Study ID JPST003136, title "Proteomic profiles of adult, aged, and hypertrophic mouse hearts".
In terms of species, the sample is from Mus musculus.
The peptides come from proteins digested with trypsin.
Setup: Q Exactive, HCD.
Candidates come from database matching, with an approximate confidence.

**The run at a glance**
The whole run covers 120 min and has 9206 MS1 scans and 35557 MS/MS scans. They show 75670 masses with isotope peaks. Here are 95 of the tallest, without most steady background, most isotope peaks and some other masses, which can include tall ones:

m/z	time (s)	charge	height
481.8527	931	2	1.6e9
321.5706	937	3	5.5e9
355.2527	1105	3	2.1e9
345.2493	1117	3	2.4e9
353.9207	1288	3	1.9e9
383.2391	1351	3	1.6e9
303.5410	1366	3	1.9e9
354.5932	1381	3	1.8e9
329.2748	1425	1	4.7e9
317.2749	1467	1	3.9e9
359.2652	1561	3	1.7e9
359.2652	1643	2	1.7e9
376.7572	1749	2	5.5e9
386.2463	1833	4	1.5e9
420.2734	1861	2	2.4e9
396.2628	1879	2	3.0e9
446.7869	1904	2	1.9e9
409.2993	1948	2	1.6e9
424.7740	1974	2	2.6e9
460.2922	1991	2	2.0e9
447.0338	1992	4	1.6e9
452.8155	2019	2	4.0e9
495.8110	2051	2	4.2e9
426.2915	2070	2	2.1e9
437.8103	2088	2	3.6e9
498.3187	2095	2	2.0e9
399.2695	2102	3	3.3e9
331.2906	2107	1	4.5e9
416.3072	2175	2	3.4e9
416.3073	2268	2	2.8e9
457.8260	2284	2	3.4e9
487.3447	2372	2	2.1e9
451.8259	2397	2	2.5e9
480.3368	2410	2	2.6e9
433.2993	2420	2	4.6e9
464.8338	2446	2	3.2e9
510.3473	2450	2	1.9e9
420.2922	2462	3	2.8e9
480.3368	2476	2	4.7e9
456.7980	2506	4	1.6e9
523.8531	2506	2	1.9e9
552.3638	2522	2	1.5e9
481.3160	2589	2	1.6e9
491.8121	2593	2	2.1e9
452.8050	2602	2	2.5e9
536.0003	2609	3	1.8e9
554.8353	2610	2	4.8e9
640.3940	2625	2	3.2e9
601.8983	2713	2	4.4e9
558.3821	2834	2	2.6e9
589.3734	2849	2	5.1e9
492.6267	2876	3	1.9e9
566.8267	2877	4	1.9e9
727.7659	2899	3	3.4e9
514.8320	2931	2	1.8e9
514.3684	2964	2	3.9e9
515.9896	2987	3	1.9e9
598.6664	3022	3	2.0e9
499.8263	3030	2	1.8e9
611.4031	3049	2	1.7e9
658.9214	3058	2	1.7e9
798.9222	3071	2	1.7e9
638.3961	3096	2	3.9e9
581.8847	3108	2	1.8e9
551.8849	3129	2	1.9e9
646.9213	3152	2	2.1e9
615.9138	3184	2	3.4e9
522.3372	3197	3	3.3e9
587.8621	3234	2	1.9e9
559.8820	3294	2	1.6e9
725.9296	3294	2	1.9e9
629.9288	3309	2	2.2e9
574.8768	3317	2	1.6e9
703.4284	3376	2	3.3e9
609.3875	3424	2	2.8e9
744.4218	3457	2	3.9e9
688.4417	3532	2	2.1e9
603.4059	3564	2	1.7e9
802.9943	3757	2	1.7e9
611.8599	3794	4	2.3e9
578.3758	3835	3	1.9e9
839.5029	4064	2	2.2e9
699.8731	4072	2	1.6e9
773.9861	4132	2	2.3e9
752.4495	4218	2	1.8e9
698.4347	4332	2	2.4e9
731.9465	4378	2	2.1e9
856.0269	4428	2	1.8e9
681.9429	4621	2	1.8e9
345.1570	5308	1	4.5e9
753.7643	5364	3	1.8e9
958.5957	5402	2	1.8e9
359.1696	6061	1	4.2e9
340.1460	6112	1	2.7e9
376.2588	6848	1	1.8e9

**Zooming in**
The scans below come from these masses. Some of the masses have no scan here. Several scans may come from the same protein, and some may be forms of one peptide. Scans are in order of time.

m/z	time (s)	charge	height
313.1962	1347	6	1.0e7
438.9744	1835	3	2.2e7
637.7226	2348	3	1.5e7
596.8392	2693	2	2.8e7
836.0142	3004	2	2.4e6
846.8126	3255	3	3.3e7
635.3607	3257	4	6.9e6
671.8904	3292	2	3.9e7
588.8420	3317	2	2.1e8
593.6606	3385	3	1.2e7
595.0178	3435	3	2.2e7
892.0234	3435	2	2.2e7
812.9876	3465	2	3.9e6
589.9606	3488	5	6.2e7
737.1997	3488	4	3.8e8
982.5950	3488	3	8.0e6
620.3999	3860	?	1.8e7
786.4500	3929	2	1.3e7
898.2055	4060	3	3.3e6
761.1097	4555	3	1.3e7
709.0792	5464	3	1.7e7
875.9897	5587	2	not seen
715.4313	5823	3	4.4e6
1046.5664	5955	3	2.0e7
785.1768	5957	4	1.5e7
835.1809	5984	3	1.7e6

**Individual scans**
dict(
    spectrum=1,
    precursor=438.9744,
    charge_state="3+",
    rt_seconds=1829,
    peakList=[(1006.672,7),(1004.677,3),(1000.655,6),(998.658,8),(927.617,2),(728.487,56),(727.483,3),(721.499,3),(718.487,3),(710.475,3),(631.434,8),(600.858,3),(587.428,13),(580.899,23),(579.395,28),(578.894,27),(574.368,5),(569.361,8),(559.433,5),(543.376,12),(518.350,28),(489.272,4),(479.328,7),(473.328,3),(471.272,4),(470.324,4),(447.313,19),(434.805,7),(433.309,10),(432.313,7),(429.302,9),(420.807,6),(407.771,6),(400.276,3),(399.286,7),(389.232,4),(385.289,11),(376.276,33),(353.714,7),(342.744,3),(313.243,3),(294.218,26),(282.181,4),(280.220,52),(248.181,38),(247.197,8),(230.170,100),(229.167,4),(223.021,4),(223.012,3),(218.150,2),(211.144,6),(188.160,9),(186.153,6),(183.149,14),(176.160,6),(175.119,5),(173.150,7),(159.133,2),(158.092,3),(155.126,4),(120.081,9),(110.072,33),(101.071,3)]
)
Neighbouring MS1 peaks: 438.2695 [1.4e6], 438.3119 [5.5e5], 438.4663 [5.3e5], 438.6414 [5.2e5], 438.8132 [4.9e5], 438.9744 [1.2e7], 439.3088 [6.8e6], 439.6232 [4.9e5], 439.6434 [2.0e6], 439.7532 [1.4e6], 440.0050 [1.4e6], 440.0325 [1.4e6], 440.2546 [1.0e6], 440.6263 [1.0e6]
Top candidate: no reliable match

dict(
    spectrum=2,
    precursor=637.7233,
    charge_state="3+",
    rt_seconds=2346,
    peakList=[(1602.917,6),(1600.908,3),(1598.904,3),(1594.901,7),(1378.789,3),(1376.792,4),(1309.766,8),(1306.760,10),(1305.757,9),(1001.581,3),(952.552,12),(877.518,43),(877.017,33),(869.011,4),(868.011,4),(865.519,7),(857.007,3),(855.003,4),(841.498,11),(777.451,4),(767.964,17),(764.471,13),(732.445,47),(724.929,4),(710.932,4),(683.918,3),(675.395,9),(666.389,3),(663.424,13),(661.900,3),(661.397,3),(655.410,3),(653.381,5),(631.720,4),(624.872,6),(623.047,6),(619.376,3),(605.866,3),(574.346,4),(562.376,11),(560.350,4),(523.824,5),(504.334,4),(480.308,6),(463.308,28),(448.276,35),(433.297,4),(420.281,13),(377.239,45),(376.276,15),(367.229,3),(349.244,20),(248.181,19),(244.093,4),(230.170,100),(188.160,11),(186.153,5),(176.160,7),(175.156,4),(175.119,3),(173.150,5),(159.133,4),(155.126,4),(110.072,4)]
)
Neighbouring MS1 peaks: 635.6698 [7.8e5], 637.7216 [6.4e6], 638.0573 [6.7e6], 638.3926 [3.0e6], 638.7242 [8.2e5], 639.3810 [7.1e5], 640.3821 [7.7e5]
Top candidate: [TMT6plex]-FAPGK[TMT6plex]STTTVSK[TMT6plex], probability 99%
Identified fragments: [(230.17, "intact tag"), (732.45, "y10(2+)"), (377.24, "b1"), (448.28, "b2"), (463.31, "y2"), (349.24, "a1"), (767.96, "y11(2+)"), (376.28, "y1"), (764.47, "y5"), (420.28, "a2"), (663.42, "y4"), (952.55, "y7"), (562.38, "y3"), (675.40, "b9(2+)"), (865.52, "y6"), (624.87, "b8(2+)"), (480.31, "b5(2+)"), (523.82, "b6(2+)"), (574.35, "b7(2+)"), (724.93, "b10(2+)"), (631.72, "prec-18(3+)"), (655.41, "y8(2+)"), (683.92, "y9(2+)"), (666.39, "b9-18(2+)")]

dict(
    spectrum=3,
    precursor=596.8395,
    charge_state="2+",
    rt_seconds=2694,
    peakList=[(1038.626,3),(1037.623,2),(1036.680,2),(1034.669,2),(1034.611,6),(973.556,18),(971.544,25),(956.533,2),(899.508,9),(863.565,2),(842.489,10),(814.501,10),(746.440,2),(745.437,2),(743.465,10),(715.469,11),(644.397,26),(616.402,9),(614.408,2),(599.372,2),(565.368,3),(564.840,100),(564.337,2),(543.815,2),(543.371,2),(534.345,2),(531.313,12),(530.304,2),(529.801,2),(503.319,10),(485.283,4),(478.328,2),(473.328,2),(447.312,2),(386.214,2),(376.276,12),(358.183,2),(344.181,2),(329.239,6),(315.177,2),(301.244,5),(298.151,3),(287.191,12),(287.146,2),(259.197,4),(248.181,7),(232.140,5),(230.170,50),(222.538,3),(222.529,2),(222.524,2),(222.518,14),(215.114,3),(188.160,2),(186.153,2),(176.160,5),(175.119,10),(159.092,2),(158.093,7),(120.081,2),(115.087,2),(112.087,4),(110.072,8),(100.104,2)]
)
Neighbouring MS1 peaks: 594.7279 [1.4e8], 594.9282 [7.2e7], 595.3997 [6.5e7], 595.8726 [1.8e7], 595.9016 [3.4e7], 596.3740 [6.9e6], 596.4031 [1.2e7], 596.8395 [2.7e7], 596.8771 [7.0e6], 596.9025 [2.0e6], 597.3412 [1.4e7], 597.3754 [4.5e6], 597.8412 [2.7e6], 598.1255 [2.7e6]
Top candidate: [TMT6plex]-GPFLVAM[Oxidation]GR, probability 99%
Identified fragments: [(564.84, "prec-64(2+)"), (230.17, "intact tag"), (644.40, "b4"), (287.19, "b1"), (531.31, "b3"), (715.47, "a5"), (743.47, "b5"), (814.50, "b6"), (503.32, "a3"), (842.49, "y8-64"), (175.12, "y1"), (616.40, "a4"), (158.09, "y1-17"), (232.14, "y2"), (112.09, "imm R-17"), (485.28, "y5-64"), (259.20, "a1"), (215.11, "y2-17"), (315.18, "y3-64"), (120.08, "imm F"), (386.21, "y4-64"), (745.44, "y7-64")]

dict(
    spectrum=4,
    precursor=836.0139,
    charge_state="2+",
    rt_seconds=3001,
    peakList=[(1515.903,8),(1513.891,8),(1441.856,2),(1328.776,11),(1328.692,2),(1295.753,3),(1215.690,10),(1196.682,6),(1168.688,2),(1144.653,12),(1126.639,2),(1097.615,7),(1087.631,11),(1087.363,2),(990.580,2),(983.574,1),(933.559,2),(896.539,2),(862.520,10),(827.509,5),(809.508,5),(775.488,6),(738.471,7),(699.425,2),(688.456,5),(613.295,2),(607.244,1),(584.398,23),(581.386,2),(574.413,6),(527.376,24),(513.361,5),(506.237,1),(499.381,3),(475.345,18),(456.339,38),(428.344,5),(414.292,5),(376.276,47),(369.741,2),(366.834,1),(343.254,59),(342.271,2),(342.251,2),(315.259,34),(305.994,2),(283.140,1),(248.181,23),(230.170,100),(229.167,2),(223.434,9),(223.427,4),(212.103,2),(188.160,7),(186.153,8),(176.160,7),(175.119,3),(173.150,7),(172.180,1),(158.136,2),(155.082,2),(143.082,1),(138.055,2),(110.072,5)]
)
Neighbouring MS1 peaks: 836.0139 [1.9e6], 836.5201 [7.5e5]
Top candidate: [TMT6plex]-ILAGPGASSNVVK[TMT6plex], probability 99%
Identified fragments: [(230.17, "intact tag"), (343.25, "b1"), (376.28, "y1"), (456.34, "b2"), (315.26, "a1"), (527.38, "b3"), (584.40, "b4"), (475.35, "y2"), (1144.65, "y10"), (1328.78, "y12"), (1087.63, "y9"), (1215.69, "y11"), (862.52, "y6"), (1097.62, "b10"), (738.47, "b6"), (775.49, "y5"), (1196.68, "b11"), (574.41, "y3"), (809.51, "b7"), (688.46, "y4"), (827.51, "prec-17(2+)"), (428.34, "a2"), (1295.75, "b12"), (499.38, "a3"), (933.56, "y7"), (990.58, "y8"), (896.54, "b8"), (212.10, "internal-GPG"), (1126.64, "y10-18"), (155.08, "internal-GP"), (1168.69, "a11"), (983.57, "b9"), (283.14, "internal-AGPG")]

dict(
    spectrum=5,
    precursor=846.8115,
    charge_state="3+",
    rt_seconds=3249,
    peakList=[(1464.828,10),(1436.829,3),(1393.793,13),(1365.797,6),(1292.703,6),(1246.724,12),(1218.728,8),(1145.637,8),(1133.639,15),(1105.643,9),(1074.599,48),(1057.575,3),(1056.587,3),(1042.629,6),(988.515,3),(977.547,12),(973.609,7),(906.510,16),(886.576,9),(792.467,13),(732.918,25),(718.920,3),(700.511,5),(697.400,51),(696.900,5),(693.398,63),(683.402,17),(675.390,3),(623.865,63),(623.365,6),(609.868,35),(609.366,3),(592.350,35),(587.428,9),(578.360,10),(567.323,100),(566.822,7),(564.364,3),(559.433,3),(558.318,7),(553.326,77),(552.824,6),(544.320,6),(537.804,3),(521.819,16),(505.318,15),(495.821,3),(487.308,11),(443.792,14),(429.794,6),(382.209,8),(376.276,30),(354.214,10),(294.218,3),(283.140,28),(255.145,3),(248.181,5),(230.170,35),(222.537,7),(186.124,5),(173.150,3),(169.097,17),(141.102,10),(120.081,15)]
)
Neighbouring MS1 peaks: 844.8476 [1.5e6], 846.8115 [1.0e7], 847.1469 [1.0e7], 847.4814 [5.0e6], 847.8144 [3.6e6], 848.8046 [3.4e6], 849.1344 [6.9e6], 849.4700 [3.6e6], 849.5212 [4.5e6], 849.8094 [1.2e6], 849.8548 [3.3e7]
Top candidate: [TMT6plex]-K[TMT6plex]LGESC[Carbamidomethyl]IFAPANVTSEK[TMT6plex], probability 99%
Identified fragments: [(567.32, "b6(2+)"), (623.87, "b7(2+)"), (693.40, "y4"), (697.40, "b8(2+)"), (1074.60, "y8"), (230.17, "intact tag"), (592.35, "y3"), (376.28, "y1"), (283.14, "internal-PAN"), (732.92, "b9(2+)"), (169.10, "internal-AP"), (906.51, "y6"), (1133.64, "b6"), (120.08, "imm F"), (505.32, "y2"), (443.79, "b4(2+)"), (792.47, "y5"), (1393.79, "b8"), (977.55, "y7"), (1246.72, "b7"), (487.31, "b5(2+)"), (141.10, "internal-AP-28"), (1464.83, "b9"), (587.43, "b1"), (1105.64, "a6"), (886.58, "b4"), (1218.73, "a7"), (382.21, "internal-PANV"), (1145.64, "y9"), (973.61, "b5"), (558.32, "b6-18(2+)"), (1292.70, "y10"), (1365.80, "a8"), (700.51, "b2"), (1056.59, "y8-18"), (294.22, "b1(2+)"), (1057.58, "y8-17"), (675.39, "y4-18"), (1436.83, "a9"), (559.43, "a1"), (537.80, "y8(2+)")]

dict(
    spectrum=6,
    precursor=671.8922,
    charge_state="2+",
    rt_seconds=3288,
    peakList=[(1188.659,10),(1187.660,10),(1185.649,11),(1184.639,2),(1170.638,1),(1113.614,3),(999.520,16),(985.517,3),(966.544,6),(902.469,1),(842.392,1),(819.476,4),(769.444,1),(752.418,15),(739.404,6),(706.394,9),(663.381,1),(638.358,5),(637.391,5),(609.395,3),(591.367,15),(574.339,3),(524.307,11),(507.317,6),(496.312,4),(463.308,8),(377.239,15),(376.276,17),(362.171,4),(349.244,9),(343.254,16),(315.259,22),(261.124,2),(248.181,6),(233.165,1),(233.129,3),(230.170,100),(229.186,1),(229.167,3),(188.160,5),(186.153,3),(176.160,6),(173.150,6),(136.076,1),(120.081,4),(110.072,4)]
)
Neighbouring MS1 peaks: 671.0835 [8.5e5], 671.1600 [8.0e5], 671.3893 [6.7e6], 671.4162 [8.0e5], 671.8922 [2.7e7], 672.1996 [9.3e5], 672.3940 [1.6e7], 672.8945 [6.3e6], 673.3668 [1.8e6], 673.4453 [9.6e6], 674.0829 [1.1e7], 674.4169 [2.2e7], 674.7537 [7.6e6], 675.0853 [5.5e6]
Top candidate: [TMT6plex]-FFIDQSK[TMT6plex], probability 99%
Identified fragments: [(230.17, "intact tag"), (376.28, "y1"), (752.42, "b4"), (377.24, "b1"), (591.37, "y3"), (524.31, "b2"), (706.39, "y4"), (349.24, "a1"), (463.31, "y2"), (966.54, "y6"), (637.39, "b3"), (120.08, "imm F"), (819.48, "y5"), (496.31, "a2"), (574.34, "y3-17"), (609.40, "a3"), (663.38, "prec-17(2+)")]

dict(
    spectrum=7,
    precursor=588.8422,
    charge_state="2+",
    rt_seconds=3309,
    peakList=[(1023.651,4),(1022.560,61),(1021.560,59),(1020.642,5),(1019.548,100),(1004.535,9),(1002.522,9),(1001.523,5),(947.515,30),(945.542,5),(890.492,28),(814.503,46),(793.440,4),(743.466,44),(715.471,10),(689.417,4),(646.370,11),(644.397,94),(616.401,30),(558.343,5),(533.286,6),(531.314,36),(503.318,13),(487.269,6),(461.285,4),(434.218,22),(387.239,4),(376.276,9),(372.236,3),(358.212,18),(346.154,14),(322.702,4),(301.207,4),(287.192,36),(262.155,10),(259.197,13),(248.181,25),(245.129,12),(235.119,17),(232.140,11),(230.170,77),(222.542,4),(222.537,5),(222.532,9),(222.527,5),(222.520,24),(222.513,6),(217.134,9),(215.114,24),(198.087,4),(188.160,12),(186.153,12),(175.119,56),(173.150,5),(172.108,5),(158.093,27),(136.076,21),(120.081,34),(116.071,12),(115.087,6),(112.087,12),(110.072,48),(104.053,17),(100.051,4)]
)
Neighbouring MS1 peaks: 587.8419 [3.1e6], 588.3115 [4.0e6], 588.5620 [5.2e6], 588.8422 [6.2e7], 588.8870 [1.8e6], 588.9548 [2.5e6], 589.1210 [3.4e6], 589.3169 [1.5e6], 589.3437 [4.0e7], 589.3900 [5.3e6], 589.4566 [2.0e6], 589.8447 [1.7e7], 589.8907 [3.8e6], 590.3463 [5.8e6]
Relative to scan 3, the neutral mass is about 15.99 Da lighter. The peaks in common include that scan's b1, b3, b4, b5, b6, y1 and y2.
Top candidate: [TMT6plex]-GPFLVAMGR, probability 99%
Identified fragments: [(644.40, "b4"), (230.17, "intact tag"), (175.12, "y1"), (814.50, "b6"), (743.47, "b5"), (531.31, "b3"), (287.19, "b1"), (120.08, "imm F"), (616.40, "a4"), (890.49, "y8"), (158.09, "y1-17"), (215.11, "y2-17"), (434.22, "y4"), (358.21, "internal-PFL"), (104.05, "imm M"), (346.15, "y3-17"), (259.20, "a1"), (503.32, "a3"), (245.13, "internal-PF"), (112.09, "imm R-17"), (646.37, "y6"), (232.14, "y2"), (715.47, "a5"), (217.13, "internal-PF-28"), (533.29, "y5"), (945.54, "b7"), (793.44, "y7")]

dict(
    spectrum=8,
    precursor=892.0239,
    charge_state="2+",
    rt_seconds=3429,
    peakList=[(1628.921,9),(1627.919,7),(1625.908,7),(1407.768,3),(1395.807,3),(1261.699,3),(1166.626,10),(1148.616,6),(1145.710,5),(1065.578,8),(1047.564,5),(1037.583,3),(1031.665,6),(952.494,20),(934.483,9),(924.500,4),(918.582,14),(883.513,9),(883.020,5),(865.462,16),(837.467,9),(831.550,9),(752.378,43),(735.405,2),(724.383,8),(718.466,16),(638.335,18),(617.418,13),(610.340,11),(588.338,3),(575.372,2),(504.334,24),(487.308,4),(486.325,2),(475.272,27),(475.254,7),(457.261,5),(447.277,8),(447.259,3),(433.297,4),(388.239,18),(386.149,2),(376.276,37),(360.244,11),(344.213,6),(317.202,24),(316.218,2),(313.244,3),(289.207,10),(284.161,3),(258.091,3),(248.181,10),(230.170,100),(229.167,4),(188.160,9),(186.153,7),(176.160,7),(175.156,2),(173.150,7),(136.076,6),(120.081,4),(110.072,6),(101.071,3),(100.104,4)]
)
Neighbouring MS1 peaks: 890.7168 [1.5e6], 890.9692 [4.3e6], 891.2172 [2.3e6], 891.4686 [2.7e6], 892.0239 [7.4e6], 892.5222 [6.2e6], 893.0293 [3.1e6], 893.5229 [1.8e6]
Top candidate: [TMT6plex]-SASYNLSLTLQK[TMT6plex], probability 99%
Identified fragments: [(230.17, "intact tag"), (752.38, "b5"), (376.28, "y1"), (475.27, "b3"), (317.20, "b1"), (504.33, "y2"), (952.49, "b7"), (388.24, "b2"), (638.34, "b4"), (865.46, "b6"), (718.47, "y4"), (918.58, "y6"), (617.42, "y3"), (360.24, "a2"), (610.34, "a4"), (1166.63, "b9"), (289.21, "a1"), (883.51, "prec-17(2+)"), (831.55, "y5"), (837.47, "a6"), (934.48, "b7-18"), (1065.58, "b8"), (447.28, "a3"), (724.38, "a5"), (1031.67, "y7"), (136.08, "imm Y"), (1148.62, "b9-18"), (1145.71, "y8"), (1047.56, "b8-18"), (883.02, "prec-18(2+)"), (457.26, "b3-18"), (487.31, "y2-17"), (924.50, "a7"), (101.07, "imm Q"), (1037.58, "a8"), (1395.81, "y10"), (1261.70, "b10-18"), (1407.77, "b11"), (486.33, "y2-18")]

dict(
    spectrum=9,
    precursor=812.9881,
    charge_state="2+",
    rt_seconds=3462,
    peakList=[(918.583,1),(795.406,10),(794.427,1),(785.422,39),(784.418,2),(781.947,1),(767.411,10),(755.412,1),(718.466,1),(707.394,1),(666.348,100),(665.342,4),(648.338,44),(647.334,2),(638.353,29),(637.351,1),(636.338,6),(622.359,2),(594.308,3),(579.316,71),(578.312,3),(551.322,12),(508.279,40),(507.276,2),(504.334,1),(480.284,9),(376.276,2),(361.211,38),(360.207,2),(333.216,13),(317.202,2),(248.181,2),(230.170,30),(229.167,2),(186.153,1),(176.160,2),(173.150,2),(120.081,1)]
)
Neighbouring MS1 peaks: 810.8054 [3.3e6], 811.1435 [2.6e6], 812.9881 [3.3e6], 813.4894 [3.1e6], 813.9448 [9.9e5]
Against scan 8, the neutral mass is about 158.07 Da lighter. Shared peaks include that scan's b1, y1, y2, y4 and y6. Shifted by that mass: scan 8's b5 to 594.31 (b3 here), b6 to 707.39 (b4 here), b7 to 794.43 (b5 here).
Top candidate: [TMT6plex]-SYNLSLTLQK[TMT6plex], probability 90%
Identified fragments: [(230.17, "intact tag"), (594.31, "b3"), (376.28, "y1"), (317.20, "b1"), (504.33, "y2"), (794.43, "b5"), (707.39, "b4"), (918.58, "y6"), (718.47, "y4")]

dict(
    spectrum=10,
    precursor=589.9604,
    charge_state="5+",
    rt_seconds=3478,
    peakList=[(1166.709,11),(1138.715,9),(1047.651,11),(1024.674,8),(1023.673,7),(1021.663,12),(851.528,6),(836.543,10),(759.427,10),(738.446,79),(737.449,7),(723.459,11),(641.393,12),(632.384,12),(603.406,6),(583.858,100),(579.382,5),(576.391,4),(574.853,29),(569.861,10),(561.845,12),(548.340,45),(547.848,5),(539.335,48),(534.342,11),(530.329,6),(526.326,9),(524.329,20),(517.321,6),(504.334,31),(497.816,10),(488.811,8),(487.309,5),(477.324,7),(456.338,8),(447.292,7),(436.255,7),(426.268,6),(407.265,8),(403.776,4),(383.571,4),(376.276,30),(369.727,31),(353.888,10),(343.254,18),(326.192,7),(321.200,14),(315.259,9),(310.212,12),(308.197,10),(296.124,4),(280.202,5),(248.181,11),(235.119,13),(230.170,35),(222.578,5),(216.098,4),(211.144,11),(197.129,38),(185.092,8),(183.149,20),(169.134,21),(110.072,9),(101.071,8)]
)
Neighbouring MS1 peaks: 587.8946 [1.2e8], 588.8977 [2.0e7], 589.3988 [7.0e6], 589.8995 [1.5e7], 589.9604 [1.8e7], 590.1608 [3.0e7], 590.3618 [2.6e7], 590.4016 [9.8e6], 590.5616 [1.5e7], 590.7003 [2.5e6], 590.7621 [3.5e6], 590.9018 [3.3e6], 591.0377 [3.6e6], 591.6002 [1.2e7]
Top candidate: [TMT6plex]-RPIPISTTAPPIQSPLPVIPHQK[TMT6plex], probability 99%
Identified fragments: [(583.86, "b9(2+)"), (738.45, "y4"), (539.34, "b8-18(2+)"), (548.34, "b8(2+)"), (197.13, "internal-PV"), (230.17, "intact tag"), (504.33, "y2"), (369.73, "y4(2+)"), (376.28, "y1"), (574.85, "b9-18(2+)"), (169.13, "internal-PV-28"), (524.33, "y7(2+)"), (183.15, "internal-PI-28"), (321.20, "y3(2+)"), (235.12, "internal-PH"), (310.21, "internal-LPV"), (641.39, "y3"), (632.38, "b10(2+)"), (1166.71, "b9"), (1047.65, "y7"), (211.14, "internal-PI"), (308.20, "internal-PIP"), (497.82, "b7(2+)"), (1138.72, "a9"), (110.07, "imm H"), (407.27, "internal-PLPV"), (101.07, "imm Q"), (185.09, "internal-SP"), (488.81, "b7-18(2+)"), (447.29, "b6(2+)"), (436.26, "internal-PPIQ"), (737.45, "b12(2+)"), (851.53, "y5"), (426.27, "y5(2+)"), (579.38, "b3-17"), (487.31, "y2-17"), (216.10, "internal-QS"), (403.78, "b5(2+)")]

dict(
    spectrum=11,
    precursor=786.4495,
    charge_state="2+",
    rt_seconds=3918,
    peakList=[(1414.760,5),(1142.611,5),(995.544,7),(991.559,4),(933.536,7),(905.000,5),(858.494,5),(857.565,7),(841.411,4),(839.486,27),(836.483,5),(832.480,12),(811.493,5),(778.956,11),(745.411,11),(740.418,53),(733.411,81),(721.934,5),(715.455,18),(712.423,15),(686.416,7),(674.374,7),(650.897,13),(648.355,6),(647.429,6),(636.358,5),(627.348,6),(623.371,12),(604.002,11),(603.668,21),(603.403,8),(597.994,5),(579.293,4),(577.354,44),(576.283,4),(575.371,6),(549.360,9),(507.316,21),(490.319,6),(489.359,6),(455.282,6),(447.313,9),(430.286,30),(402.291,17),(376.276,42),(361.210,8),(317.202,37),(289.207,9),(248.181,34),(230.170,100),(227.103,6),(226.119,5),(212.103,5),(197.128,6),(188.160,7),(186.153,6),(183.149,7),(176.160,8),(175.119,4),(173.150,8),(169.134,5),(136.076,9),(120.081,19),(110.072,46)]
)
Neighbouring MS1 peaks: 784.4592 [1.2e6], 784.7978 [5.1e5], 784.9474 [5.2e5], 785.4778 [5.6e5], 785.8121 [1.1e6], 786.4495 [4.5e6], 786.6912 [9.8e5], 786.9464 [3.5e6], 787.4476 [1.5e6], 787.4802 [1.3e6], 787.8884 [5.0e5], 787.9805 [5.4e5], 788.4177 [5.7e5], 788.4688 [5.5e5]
Top candidate: [TMT6plex]-SIFYVPEMK[TMT6plex], probability 99%
Identified fragments: [(230.17, "intact tag"), (733.41, "y4"), (740.42, "b4"), (577.35, "b3"), (376.28, "y1"), (317.20, "b1"), (430.29, "b2"), (839.49, "b5"), (507.32, "y2"), (120.08, "imm F"), (402.29, "a2"), (712.42, "a4"), (832.48, "y5"), (289.21, "a1"), (549.36, "a3"), (136.08, "imm Y"), (995.54, "y6"), (197.13, "internal-VP"), (227.10, "internal-PE"), (169.13, "internal-VP-28"), (1142.61, "y7"), (811.49, "a5"), (636.36, "y3")]

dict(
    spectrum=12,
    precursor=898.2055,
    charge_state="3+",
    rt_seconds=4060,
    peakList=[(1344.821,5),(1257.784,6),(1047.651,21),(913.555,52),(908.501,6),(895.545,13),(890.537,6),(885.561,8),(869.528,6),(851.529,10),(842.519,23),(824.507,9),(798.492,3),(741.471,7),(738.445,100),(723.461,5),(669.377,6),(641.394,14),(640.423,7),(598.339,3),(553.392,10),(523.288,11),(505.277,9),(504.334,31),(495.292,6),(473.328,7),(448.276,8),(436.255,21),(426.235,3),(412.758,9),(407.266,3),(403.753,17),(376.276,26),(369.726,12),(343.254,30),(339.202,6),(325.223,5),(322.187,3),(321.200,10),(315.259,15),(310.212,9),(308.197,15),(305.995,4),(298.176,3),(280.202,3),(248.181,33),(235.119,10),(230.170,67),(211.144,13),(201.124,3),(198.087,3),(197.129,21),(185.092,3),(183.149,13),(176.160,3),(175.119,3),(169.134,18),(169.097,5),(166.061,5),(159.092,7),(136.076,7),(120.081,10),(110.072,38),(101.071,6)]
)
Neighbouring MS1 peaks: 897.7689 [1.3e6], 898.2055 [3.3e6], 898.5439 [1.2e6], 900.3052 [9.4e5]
Against scan 10, this peptide measures about 253.17 Da lighter. Shared peaks include that scan's y1, y2, y3, y3(2+), y4, y4(2+), y5 and y7. Moved by the same mass: scan 10's b9 to 913.56 (b7 here).
Top candidate: [TMT6plex]-IPISTTAPPIQSPLPVIPHQK[TMT6plex], probability 99%
Identified fragments: [(738.45, "y4"), (230.17, "intact tag"), (913.56, "b7"), (110.07, "imm H"), (504.33, "y2"), (343.25, "b1"), (376.28, "y1"), (842.52, "b6"), (436.26, "internal-PPIQ"), (197.13, "internal-PV"), (1047.65, "y7"), (169.13, "internal-PV-28"), (315.26, "a1"), (308.20, "internal-PPI"), (641.39, "y3"), (183.15, "internal-PI-28"), (211.14, "internal-PI"), (895.55, "b7-18"), (369.73, "y4(2+)"), (523.29, "internal-PPIQS"), (321.20, "y3(2+)"), (235.12, "internal-PH"), (851.53, "y5"), (553.39, "b3"), (310.21, "internal-LPV"), (824.51, "b6-18"), (885.56, "a7"), (741.47, "b5"), (640.42, "b4"), (1257.78, "y9"), (890.54, "y14(2+)"), (101.07, "imm Q"), (339.20, "internal-PIQ"), (723.46, "b5-18"), (169.10, "internal-AP"), (1344.82, "y10"), (426.24, "internal-PIQS"), (298.18, "internal-PIS"), (407.27, "internal-PLPV"), (185.09, "internal-SP"), (201.12, "internal-IS")]

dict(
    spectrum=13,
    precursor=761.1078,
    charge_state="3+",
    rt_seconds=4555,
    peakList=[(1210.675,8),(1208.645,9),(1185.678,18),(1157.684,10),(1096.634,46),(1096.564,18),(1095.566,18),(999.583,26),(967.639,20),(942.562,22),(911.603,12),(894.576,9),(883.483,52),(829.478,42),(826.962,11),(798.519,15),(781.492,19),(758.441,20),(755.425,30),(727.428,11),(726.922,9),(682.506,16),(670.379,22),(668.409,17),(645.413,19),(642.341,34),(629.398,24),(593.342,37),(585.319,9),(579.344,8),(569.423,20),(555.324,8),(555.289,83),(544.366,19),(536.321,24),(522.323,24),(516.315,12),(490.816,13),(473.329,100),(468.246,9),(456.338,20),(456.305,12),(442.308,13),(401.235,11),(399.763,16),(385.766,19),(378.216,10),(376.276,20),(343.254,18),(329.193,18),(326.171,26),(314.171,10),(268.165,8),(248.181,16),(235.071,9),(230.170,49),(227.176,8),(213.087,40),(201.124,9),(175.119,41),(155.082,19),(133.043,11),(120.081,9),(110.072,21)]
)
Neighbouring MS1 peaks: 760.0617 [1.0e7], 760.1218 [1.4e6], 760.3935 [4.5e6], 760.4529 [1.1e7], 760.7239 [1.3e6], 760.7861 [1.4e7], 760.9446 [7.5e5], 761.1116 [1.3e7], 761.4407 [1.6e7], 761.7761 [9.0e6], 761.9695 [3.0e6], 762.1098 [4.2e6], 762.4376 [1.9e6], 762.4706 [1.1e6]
Top candidate: [TMT6plex]-RWLLLC[Carbamidomethyl]NPGLAEIIVER, probability 99%
Identified fragments: [(230.17, "intact tag"), (1096.63, "y10"), (829.48, "y7"), (175.12, "y1"), (593.34, "b7(2+)"), (755.43, "prec-17(3+)"), (999.58, "y9"), (536.32, "b6(2+)"), (629.40, "y5"), (670.38, "b9(2+)"), (942.56, "y8"), (758.44, "y6"), (781.49, "b4-17"), (1185.68, "b7"), (668.41, "b3-17"), (399.76, "b4(2+)"), (798.52, "b4"), (516.32, "y4"), (911.60, "b5"), (456.31, "b5(2+)"), (826.96, "b12(2+)"), (133.04, "imm C(cam)"), (727.43, "b10(2+) iso1"), (314.17, "internal-LAE"), (1157.68, "a7"), (468.25, "internal-PGLAE"), (726.92, "b10(2+)"), (894.58, "b5-17"), (1210.68, "y11"), (555.32, "b2-17"), (268.17, "internal-PGL")]
Probably mixed in: [TMT6plex]-LLLLIGDPEGPR (2+, m/z 761.47): y3 329.19, b2 456.34, y5 555.29, b3 569.42, b4 682.51, b7 967.64

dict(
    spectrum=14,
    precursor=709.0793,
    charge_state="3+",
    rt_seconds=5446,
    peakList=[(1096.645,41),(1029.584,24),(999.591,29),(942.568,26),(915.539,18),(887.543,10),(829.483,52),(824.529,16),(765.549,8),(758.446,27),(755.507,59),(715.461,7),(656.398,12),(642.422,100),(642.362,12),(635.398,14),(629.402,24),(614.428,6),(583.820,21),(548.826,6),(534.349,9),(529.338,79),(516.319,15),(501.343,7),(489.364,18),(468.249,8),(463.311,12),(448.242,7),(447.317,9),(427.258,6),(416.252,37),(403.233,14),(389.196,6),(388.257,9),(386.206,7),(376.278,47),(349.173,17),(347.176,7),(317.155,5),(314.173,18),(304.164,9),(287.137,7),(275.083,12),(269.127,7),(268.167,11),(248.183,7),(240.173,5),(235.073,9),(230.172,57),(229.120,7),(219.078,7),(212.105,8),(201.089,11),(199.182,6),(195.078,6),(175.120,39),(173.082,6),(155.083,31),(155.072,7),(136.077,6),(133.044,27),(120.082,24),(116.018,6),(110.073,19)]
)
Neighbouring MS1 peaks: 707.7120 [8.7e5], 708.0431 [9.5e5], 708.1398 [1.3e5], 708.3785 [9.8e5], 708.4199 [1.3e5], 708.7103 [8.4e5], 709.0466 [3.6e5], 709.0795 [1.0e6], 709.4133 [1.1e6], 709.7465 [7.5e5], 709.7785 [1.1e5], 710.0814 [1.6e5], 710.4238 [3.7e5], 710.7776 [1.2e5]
Against scan 13, the neutral mass is about 156.09 Da lighter. Recurring here: that scan's y1, y4, y5, y6, y7, y8, y9 and y10. Shifted by that mass: scan 13's b4 to 642.42 (b3 here), b5 to 755.51 (b4 here), b7 to 1029.58 (b6 here).
Top candidate: [TMT6plex]-WLLLC[Carbamidomethyl]NPGLAEIIVER, probability 90%
Identified fragments: [(642.42, "b3"), (529.34, "b2"), (755.51, "b4"), (230.17, "intact tag"), (829.48, "y7"), (1096.65, "y10"), (175.12, "y1"), (416.25, "b1"), (155.08, "internal-PG"), (999.59, "y9"), (758.45, "y6"), (133.04, "imm C(cam)"), (942.57, "y8"), (629.40, "y5"), (1029.58, "b6"), (915.54, "b5"), (314.17, "internal-LAE"), (516.32, "y4"), (403.23, "y3"), (275.08, "internal-C[Carbamidomethyl]N"), (201.09, "internal-AE"), (268.17, "internal-PGL"), (887.54, "a5"), (388.26, "a1"), (304.16, "y2"), (212.11, "internal-NP"), (468.25, "internal-PGLAE"), (501.34, "a2"), (386.21, "y3-17"), (287.14, "y2-17"), (229.12, "internal-VE"), (269.13, "internal-NPG"), (427.26, "internal-LAEI"), (614.43, "a3"), (548.83, "y10(2+)")]

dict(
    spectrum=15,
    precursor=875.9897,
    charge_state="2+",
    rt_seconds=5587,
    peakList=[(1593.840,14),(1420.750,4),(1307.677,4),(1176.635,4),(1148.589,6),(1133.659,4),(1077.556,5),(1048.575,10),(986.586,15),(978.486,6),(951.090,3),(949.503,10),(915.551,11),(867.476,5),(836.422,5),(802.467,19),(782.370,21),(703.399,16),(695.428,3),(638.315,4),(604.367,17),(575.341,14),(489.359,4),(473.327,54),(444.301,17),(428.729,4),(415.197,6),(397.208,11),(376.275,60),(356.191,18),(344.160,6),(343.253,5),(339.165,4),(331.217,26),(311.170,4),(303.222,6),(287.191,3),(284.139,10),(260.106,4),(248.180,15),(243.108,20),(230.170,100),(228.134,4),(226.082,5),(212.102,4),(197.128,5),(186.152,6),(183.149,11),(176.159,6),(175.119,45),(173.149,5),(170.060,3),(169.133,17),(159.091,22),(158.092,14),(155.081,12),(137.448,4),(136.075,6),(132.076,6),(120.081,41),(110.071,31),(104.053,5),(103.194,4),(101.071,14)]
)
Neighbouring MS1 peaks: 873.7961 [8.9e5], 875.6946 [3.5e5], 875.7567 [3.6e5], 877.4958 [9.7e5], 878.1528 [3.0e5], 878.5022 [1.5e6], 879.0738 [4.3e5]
Top candidate: [TMT6plex]-TLMQVLAFLSQDR, probability 99%
Identified fragments: [(230.17, "intact tag"), (175.12, "y1"), (120.08, "imm F"), (331.22, "b1"), (802.47, "b5"), (444.30, "b2"), (703.40, "b4"), (986.59, "b7"), (575.34, "b3"), (101.07, "imm Q"), (158.09, "y1-17"), (915.55, "b6"), (949.50, "y8"), (1048.58, "y9"), (303.22, "a1"), (867.48, "prec-17(2+)"), (104.05, "imm M"), (836.42, "y7"), (1176.64, "y10"), (1133.66, "b8"), (1307.68, "y11"), (1420.75, "y12")]

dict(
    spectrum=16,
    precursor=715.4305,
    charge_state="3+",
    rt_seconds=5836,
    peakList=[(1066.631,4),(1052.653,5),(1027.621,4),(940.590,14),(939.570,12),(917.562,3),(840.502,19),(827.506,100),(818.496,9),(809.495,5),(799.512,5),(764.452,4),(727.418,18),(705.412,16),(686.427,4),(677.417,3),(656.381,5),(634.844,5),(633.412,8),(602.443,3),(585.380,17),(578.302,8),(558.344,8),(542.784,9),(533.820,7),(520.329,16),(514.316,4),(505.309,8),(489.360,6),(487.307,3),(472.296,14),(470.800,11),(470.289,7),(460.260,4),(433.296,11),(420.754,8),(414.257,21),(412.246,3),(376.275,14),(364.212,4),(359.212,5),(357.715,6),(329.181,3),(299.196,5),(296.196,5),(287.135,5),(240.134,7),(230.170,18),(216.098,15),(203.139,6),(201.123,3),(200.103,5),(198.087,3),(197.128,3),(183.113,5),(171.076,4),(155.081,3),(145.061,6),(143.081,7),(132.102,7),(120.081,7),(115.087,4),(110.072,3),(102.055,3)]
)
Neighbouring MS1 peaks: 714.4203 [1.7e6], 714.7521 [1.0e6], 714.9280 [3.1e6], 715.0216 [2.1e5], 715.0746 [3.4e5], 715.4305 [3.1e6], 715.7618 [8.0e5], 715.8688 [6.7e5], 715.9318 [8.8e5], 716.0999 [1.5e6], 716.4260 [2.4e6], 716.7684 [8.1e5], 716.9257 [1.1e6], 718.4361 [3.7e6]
Top candidate: [TMT6plex]-TEPVALVLLNTMLSGK[TMT6plex], probability 99%
Identified fragments: [(840.50, "b6"), (230.17, "intact tag"), (727.42, "b5"), (520.33, "y3"), (376.28, "y1"), (939.57, "b7"), (433.30, "y2"), (633.41, "y4"), (1052.65, "b8"), (656.38, "b4"), (460.26, "b2"), (764.45, "y5"), (102.06, "imm E"), (329.18, "internal-LNT")]

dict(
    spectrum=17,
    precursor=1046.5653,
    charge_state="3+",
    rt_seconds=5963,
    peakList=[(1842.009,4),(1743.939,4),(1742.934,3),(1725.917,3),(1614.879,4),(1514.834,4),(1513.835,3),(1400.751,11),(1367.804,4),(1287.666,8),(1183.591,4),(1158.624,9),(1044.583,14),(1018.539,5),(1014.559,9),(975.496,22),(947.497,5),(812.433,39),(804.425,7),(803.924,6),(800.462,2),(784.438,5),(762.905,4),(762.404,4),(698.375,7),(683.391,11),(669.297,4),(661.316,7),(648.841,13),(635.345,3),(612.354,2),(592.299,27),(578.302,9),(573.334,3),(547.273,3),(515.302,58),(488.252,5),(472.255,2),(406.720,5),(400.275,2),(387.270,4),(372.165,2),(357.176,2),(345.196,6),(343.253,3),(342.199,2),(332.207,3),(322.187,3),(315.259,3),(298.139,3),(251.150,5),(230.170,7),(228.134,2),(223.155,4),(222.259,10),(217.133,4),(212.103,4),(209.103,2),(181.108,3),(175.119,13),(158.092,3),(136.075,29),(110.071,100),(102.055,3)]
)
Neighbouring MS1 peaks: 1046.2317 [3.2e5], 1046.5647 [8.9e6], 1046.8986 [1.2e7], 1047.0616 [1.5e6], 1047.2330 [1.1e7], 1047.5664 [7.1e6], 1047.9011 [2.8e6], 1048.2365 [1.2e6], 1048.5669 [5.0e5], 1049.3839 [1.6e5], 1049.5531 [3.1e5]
Top candidate: [TMT6plex]-LGDPAEYAHLVQTIIENPFLNGEVIR, probability 99%
Identified fragments: [(110.07, "imm H"), (515.30, "b3"), (812.43, "b6"), (136.08, "imm Y"), (592.30, "b9(2+)"), (975.50, "b7"), (1044.58, "y9"), (648.84, "b10(2+)"), (175.12, "y1"), (1400.75, "y12"), (683.39, "b5"), (1158.62, "y10"), (1287.67, "y11"), (230.17, "intact tag"), (698.38, "b11(2+)"), (804.43, "b13-18(2+) iso1"), (803.92, "b13-18(2+)"), (947.50, "a7"), (784.44, "a6"), (251.15, "internal-HL"), (1614.88, "y14"), (762.91, "b12(2+) iso1"), (223.16, "internal-HL-28"), (1743.94, "y15 iso1"), (1183.59, "b9"), (669.30, "internal-PAEYAH"), (762.40, "b12(2+)"), (387.27, "y3"), (1842.01, "y16"), (212.10, "internal-NP"), (1514.83, "y13 iso1"), (315.26, "a1"), (181.11, "internal-AH-28"), (1742.93, "y15"), (343.25, "b1"), (102.06, "imm E"), (158.09, "y1-17"), (573.33, "y5"), (1513.84, "y13"), (1725.92, "y15-17"), (322.19, "internal-AHL"), (298.14, "internal-PAE"), (612.35, "b4"), (400.28, "b2"), (372.17, "internal-YAH"), (800.46, "y7"), (209.10, "internal-AH"), (342.20, "internal-EVI"), (472.26, "internal-NPFL"), (357.18, "internal-IEN"), (228.13, "internal-VQ")]

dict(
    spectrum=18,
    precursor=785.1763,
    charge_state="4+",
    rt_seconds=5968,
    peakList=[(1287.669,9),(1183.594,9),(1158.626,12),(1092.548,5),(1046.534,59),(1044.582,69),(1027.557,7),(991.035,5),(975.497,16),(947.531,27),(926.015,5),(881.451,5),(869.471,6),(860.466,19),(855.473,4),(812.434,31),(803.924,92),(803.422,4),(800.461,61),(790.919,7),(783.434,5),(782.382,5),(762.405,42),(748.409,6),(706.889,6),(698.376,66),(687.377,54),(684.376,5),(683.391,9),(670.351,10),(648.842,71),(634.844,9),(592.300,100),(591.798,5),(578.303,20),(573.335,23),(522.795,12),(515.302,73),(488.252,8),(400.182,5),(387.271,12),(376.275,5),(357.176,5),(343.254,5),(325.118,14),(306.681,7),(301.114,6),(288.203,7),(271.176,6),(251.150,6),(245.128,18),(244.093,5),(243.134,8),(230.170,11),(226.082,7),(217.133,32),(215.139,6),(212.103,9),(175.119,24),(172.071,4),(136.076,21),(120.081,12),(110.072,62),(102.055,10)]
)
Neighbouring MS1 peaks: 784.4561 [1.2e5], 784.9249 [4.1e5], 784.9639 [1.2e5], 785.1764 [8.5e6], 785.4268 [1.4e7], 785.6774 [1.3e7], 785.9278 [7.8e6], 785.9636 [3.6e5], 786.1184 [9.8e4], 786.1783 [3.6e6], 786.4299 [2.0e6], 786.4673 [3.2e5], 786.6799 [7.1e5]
Same neutral mass as scan 17, at another charge and at about the same time. Shared peaks include scan 17's b12(2+), y1, y3, y5, y7, y9, y10 and y11.
Top candidate: [TMT6plex]-LGDPAEYAHLVQTIIENPFLNGEVIR, probability 99%
Identified fragments: [(592.30, "b9(2+)"), (803.92, "b13-18(2+)"), (515.30, "b3"), (648.84, "b10(2+)"), (1044.58, "y9"), (698.38, "b11(2+)"), (110.07, "imm H"), (800.46, "y7"), (1046.53, "b8"), (687.38, "y6"), (762.41, "b12(2+)"), (217.13, "internal-PF-28"), (812.43, "b6"), (947.53, "y8"), (175.12, "y1"), (573.34, "y5"), (136.08, "imm Y"), (860.47, "b14-18(2+)"), (245.13, "internal-PF"), (975.50, "b7"), (1158.63, "y10"), (387.27, "y3"), (522.80, "y9(2+)"), (120.08, "imm F"), (230.17, "intact tag"), (670.35, "y6-17"), (102.06, "imm E"), (683.39, "b5"), (1287.67, "y11"), (212.10, "internal-NP"), (1183.59, "b9"), (243.13, "internal-IE"), (226.08, "internal-EN-18"), (288.20, "y2"), (1027.56, "y9-17"), (301.11, "internal-NGE"), (271.18, "y2-17"), (869.47, "b14(2+)"), (251.15, "internal-HL"), (215.14, "internal-TI"), (748.41, "y13-18(2+)"), (400.18, "internal-NGEV"), (926.02, "b15(2+)"), (244.09, "internal-EN"), (357.18, "internal-IEN"), (343.25, "b1"), (783.43, "y7-17"), (172.07, "internal-NG")]

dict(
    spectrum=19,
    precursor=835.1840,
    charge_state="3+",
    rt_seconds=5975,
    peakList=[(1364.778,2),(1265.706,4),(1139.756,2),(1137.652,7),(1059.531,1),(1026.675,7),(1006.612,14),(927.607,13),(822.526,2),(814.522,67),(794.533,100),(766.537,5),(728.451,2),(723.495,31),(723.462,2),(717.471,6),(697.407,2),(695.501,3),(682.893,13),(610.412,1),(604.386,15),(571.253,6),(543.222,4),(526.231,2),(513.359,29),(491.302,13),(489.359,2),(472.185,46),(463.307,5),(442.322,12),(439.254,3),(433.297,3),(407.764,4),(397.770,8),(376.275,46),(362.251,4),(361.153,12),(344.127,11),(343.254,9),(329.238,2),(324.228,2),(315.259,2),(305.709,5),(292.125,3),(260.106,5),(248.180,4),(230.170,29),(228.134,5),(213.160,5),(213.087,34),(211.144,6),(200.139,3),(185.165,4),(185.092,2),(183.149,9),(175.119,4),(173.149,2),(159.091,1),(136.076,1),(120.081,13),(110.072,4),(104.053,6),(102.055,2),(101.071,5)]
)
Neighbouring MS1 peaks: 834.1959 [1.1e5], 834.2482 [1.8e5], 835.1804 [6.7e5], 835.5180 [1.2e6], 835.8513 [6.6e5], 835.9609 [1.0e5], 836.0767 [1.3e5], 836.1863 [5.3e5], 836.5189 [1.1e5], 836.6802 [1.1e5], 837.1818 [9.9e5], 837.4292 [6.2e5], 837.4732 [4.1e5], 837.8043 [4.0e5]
Top candidate: [TMT6plex]-LVAPLAPDMQVLVIPLLDK[TMT6plex], probability 99%
Identified fragments: [(794.53, "b6"), (814.52, "y5"), (376.28, "y1"), (472.19, "internal-PDMQ"), (213.09, "internal-PD"), (723.50, "b5"), (513.36, "b3"), (230.17, "intact tag"), (604.39, "y3"), (1006.61, "b8"), (927.61, "y6"), (491.30, "y2"), (442.32, "b2"), (344.13, "internal-PDM"), (183.15, "internal-PL-28"), (343.25, "b1"), (1026.68, "y7"), (1137.65, "b9"), (717.47, "y4"), (211.14, "internal-PL"), (104.05, "imm M"), (571.25, "internal-PDMQV"), (101.07, "imm Q"), (766.54, "a6"), (260.11, "internal-MQ"), (213.16, "internal-VL"), (228.13, "internal-QV"), (407.76, "y5(2+)"), (1265.71, "b10"), (185.17, "internal-VL-28"), (200.14, "internal-QV-28"), (439.25, "internal-PLLD"), (695.50, "a5"), (1139.76, "y8"), (315.26, "a1"), (324.23, "internal-IPL"), (185.09, "internal-PD-28"), (1364.78, "b11"), (610.41, "b4")]

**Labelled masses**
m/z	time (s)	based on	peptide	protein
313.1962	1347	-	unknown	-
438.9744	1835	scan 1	unknown	-
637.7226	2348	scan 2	[TMT6plex]-FAPGK[TMT6plex]STTTVSK[TMT6plex]	Ldb3
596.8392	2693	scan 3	[TMT6plex]-GPFLVAM[Oxidation]GR	Ldb3
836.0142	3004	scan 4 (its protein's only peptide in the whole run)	[TMT6plex]-ILAGPGASSNVVK[TMT6plex]	Vwf (rests on one peptide)
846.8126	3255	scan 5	[TMT6plex]-K[TMT6plex]LGESC[Carbamidomethyl]IFAPANVTSEK[TMT6plex]	Hsd17b10
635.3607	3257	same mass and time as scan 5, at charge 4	[TMT6plex]-K[TMT6plex]LGESC[Carbamidomethyl]IFAPANVTSEK[TMT6plex]	Hsd17b10
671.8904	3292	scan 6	[TMT6plex]-FFIDQSK[TMT6plex]	Trap1
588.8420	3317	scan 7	[TMT6plex]-GPFLVAMGR	Ldb3
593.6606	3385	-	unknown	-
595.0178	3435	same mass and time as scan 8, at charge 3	[TMT6plex]-SASYNLSLTLQK[TMT6plex]	Ldb3
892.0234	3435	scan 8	[TMT6plex]-SASYNLSLTLQK[TMT6plex]	Ldb3
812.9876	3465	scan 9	[TMT6plex]-SYNLSLTLQK[TMT6plex]	Ldb3
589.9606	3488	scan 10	[TMT6plex]-RPIPISTTAPPIQSPLPVIPHQK[TMT6plex]	Ldb3
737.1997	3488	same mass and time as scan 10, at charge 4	[TMT6plex]-RPIPISTTAPPIQSPLPVIPHQK[TMT6plex]	Ldb3
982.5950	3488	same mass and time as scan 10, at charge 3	[TMT6plex]-RPIPISTTAPPIQSPLPVIPHQK[TMT6plex]	Ldb3
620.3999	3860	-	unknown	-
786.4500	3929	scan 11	[TMT6plex]-SIFYVPEMK[TMT6plex]	Trap1
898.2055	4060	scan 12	[TMT6plex]-IPISTTAPPIQSPLPVIPHQK[TMT6plex]	Ldb3
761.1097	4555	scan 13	[TMT6plex]-RWLLLC[Carbamidomethyl]NPGLAEIIVER	Pygb
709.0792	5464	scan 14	[TMT6plex]-WLLLC[Carbamidomethyl]NPGLAEIIVER	Pygb
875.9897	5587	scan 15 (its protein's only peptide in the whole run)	[TMT6plex]-TLMQVLAFLSQDR	Nif3l1 (rests on one peptide)
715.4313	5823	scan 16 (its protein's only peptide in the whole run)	[TMT6plex]-TEPVALVLLNTMLSGK[TMT6plex]	Lifr (rests on one peptide)
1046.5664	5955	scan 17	[TMT6plex]-LGDPAEYAHLVQTIIENPFLNGEVIR	Hsd17b10
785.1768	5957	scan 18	[TMT6plex]-LGDPAEYAHLVQTIIENPFLNGEVIR	Hsd17b10
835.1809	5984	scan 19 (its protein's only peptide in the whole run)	[TMT6plex]-LVAPLAPDMQVLVIPLLDK[TMT6plex]	Pde2a (rests on one peptide)

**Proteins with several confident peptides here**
- Scans 2, 3, 7, 8, 9, 10 and 12: 6 peptides of LIM domain-binding protein 3 (Ldb3, Q9JKS4). These scans cover residues 71-82, 85-107, 496-507 and 556-564 of its 723 residues.
- Scans 5, 17 and 18: 2 peptides of 3-hydroxyacyl-CoA dehydrogenase type-2 (Hsd17b10, O08756). These scans cover residues 53-69 and 227-252 of its 261 residues.
- Scans 6 and 11: 2 peptides of Heat shock protein 75 kDa, mitochondrial (Trap1, Q9CQN1). These scans cover residues 343-351 and 427-433 of its 706 residues.
- Scans 13 and 14: 2 peptides of Glycogen phosphorylase, brain form (Pygb, Q8CI94). These scans cover residues 491-507 of its 843 residues.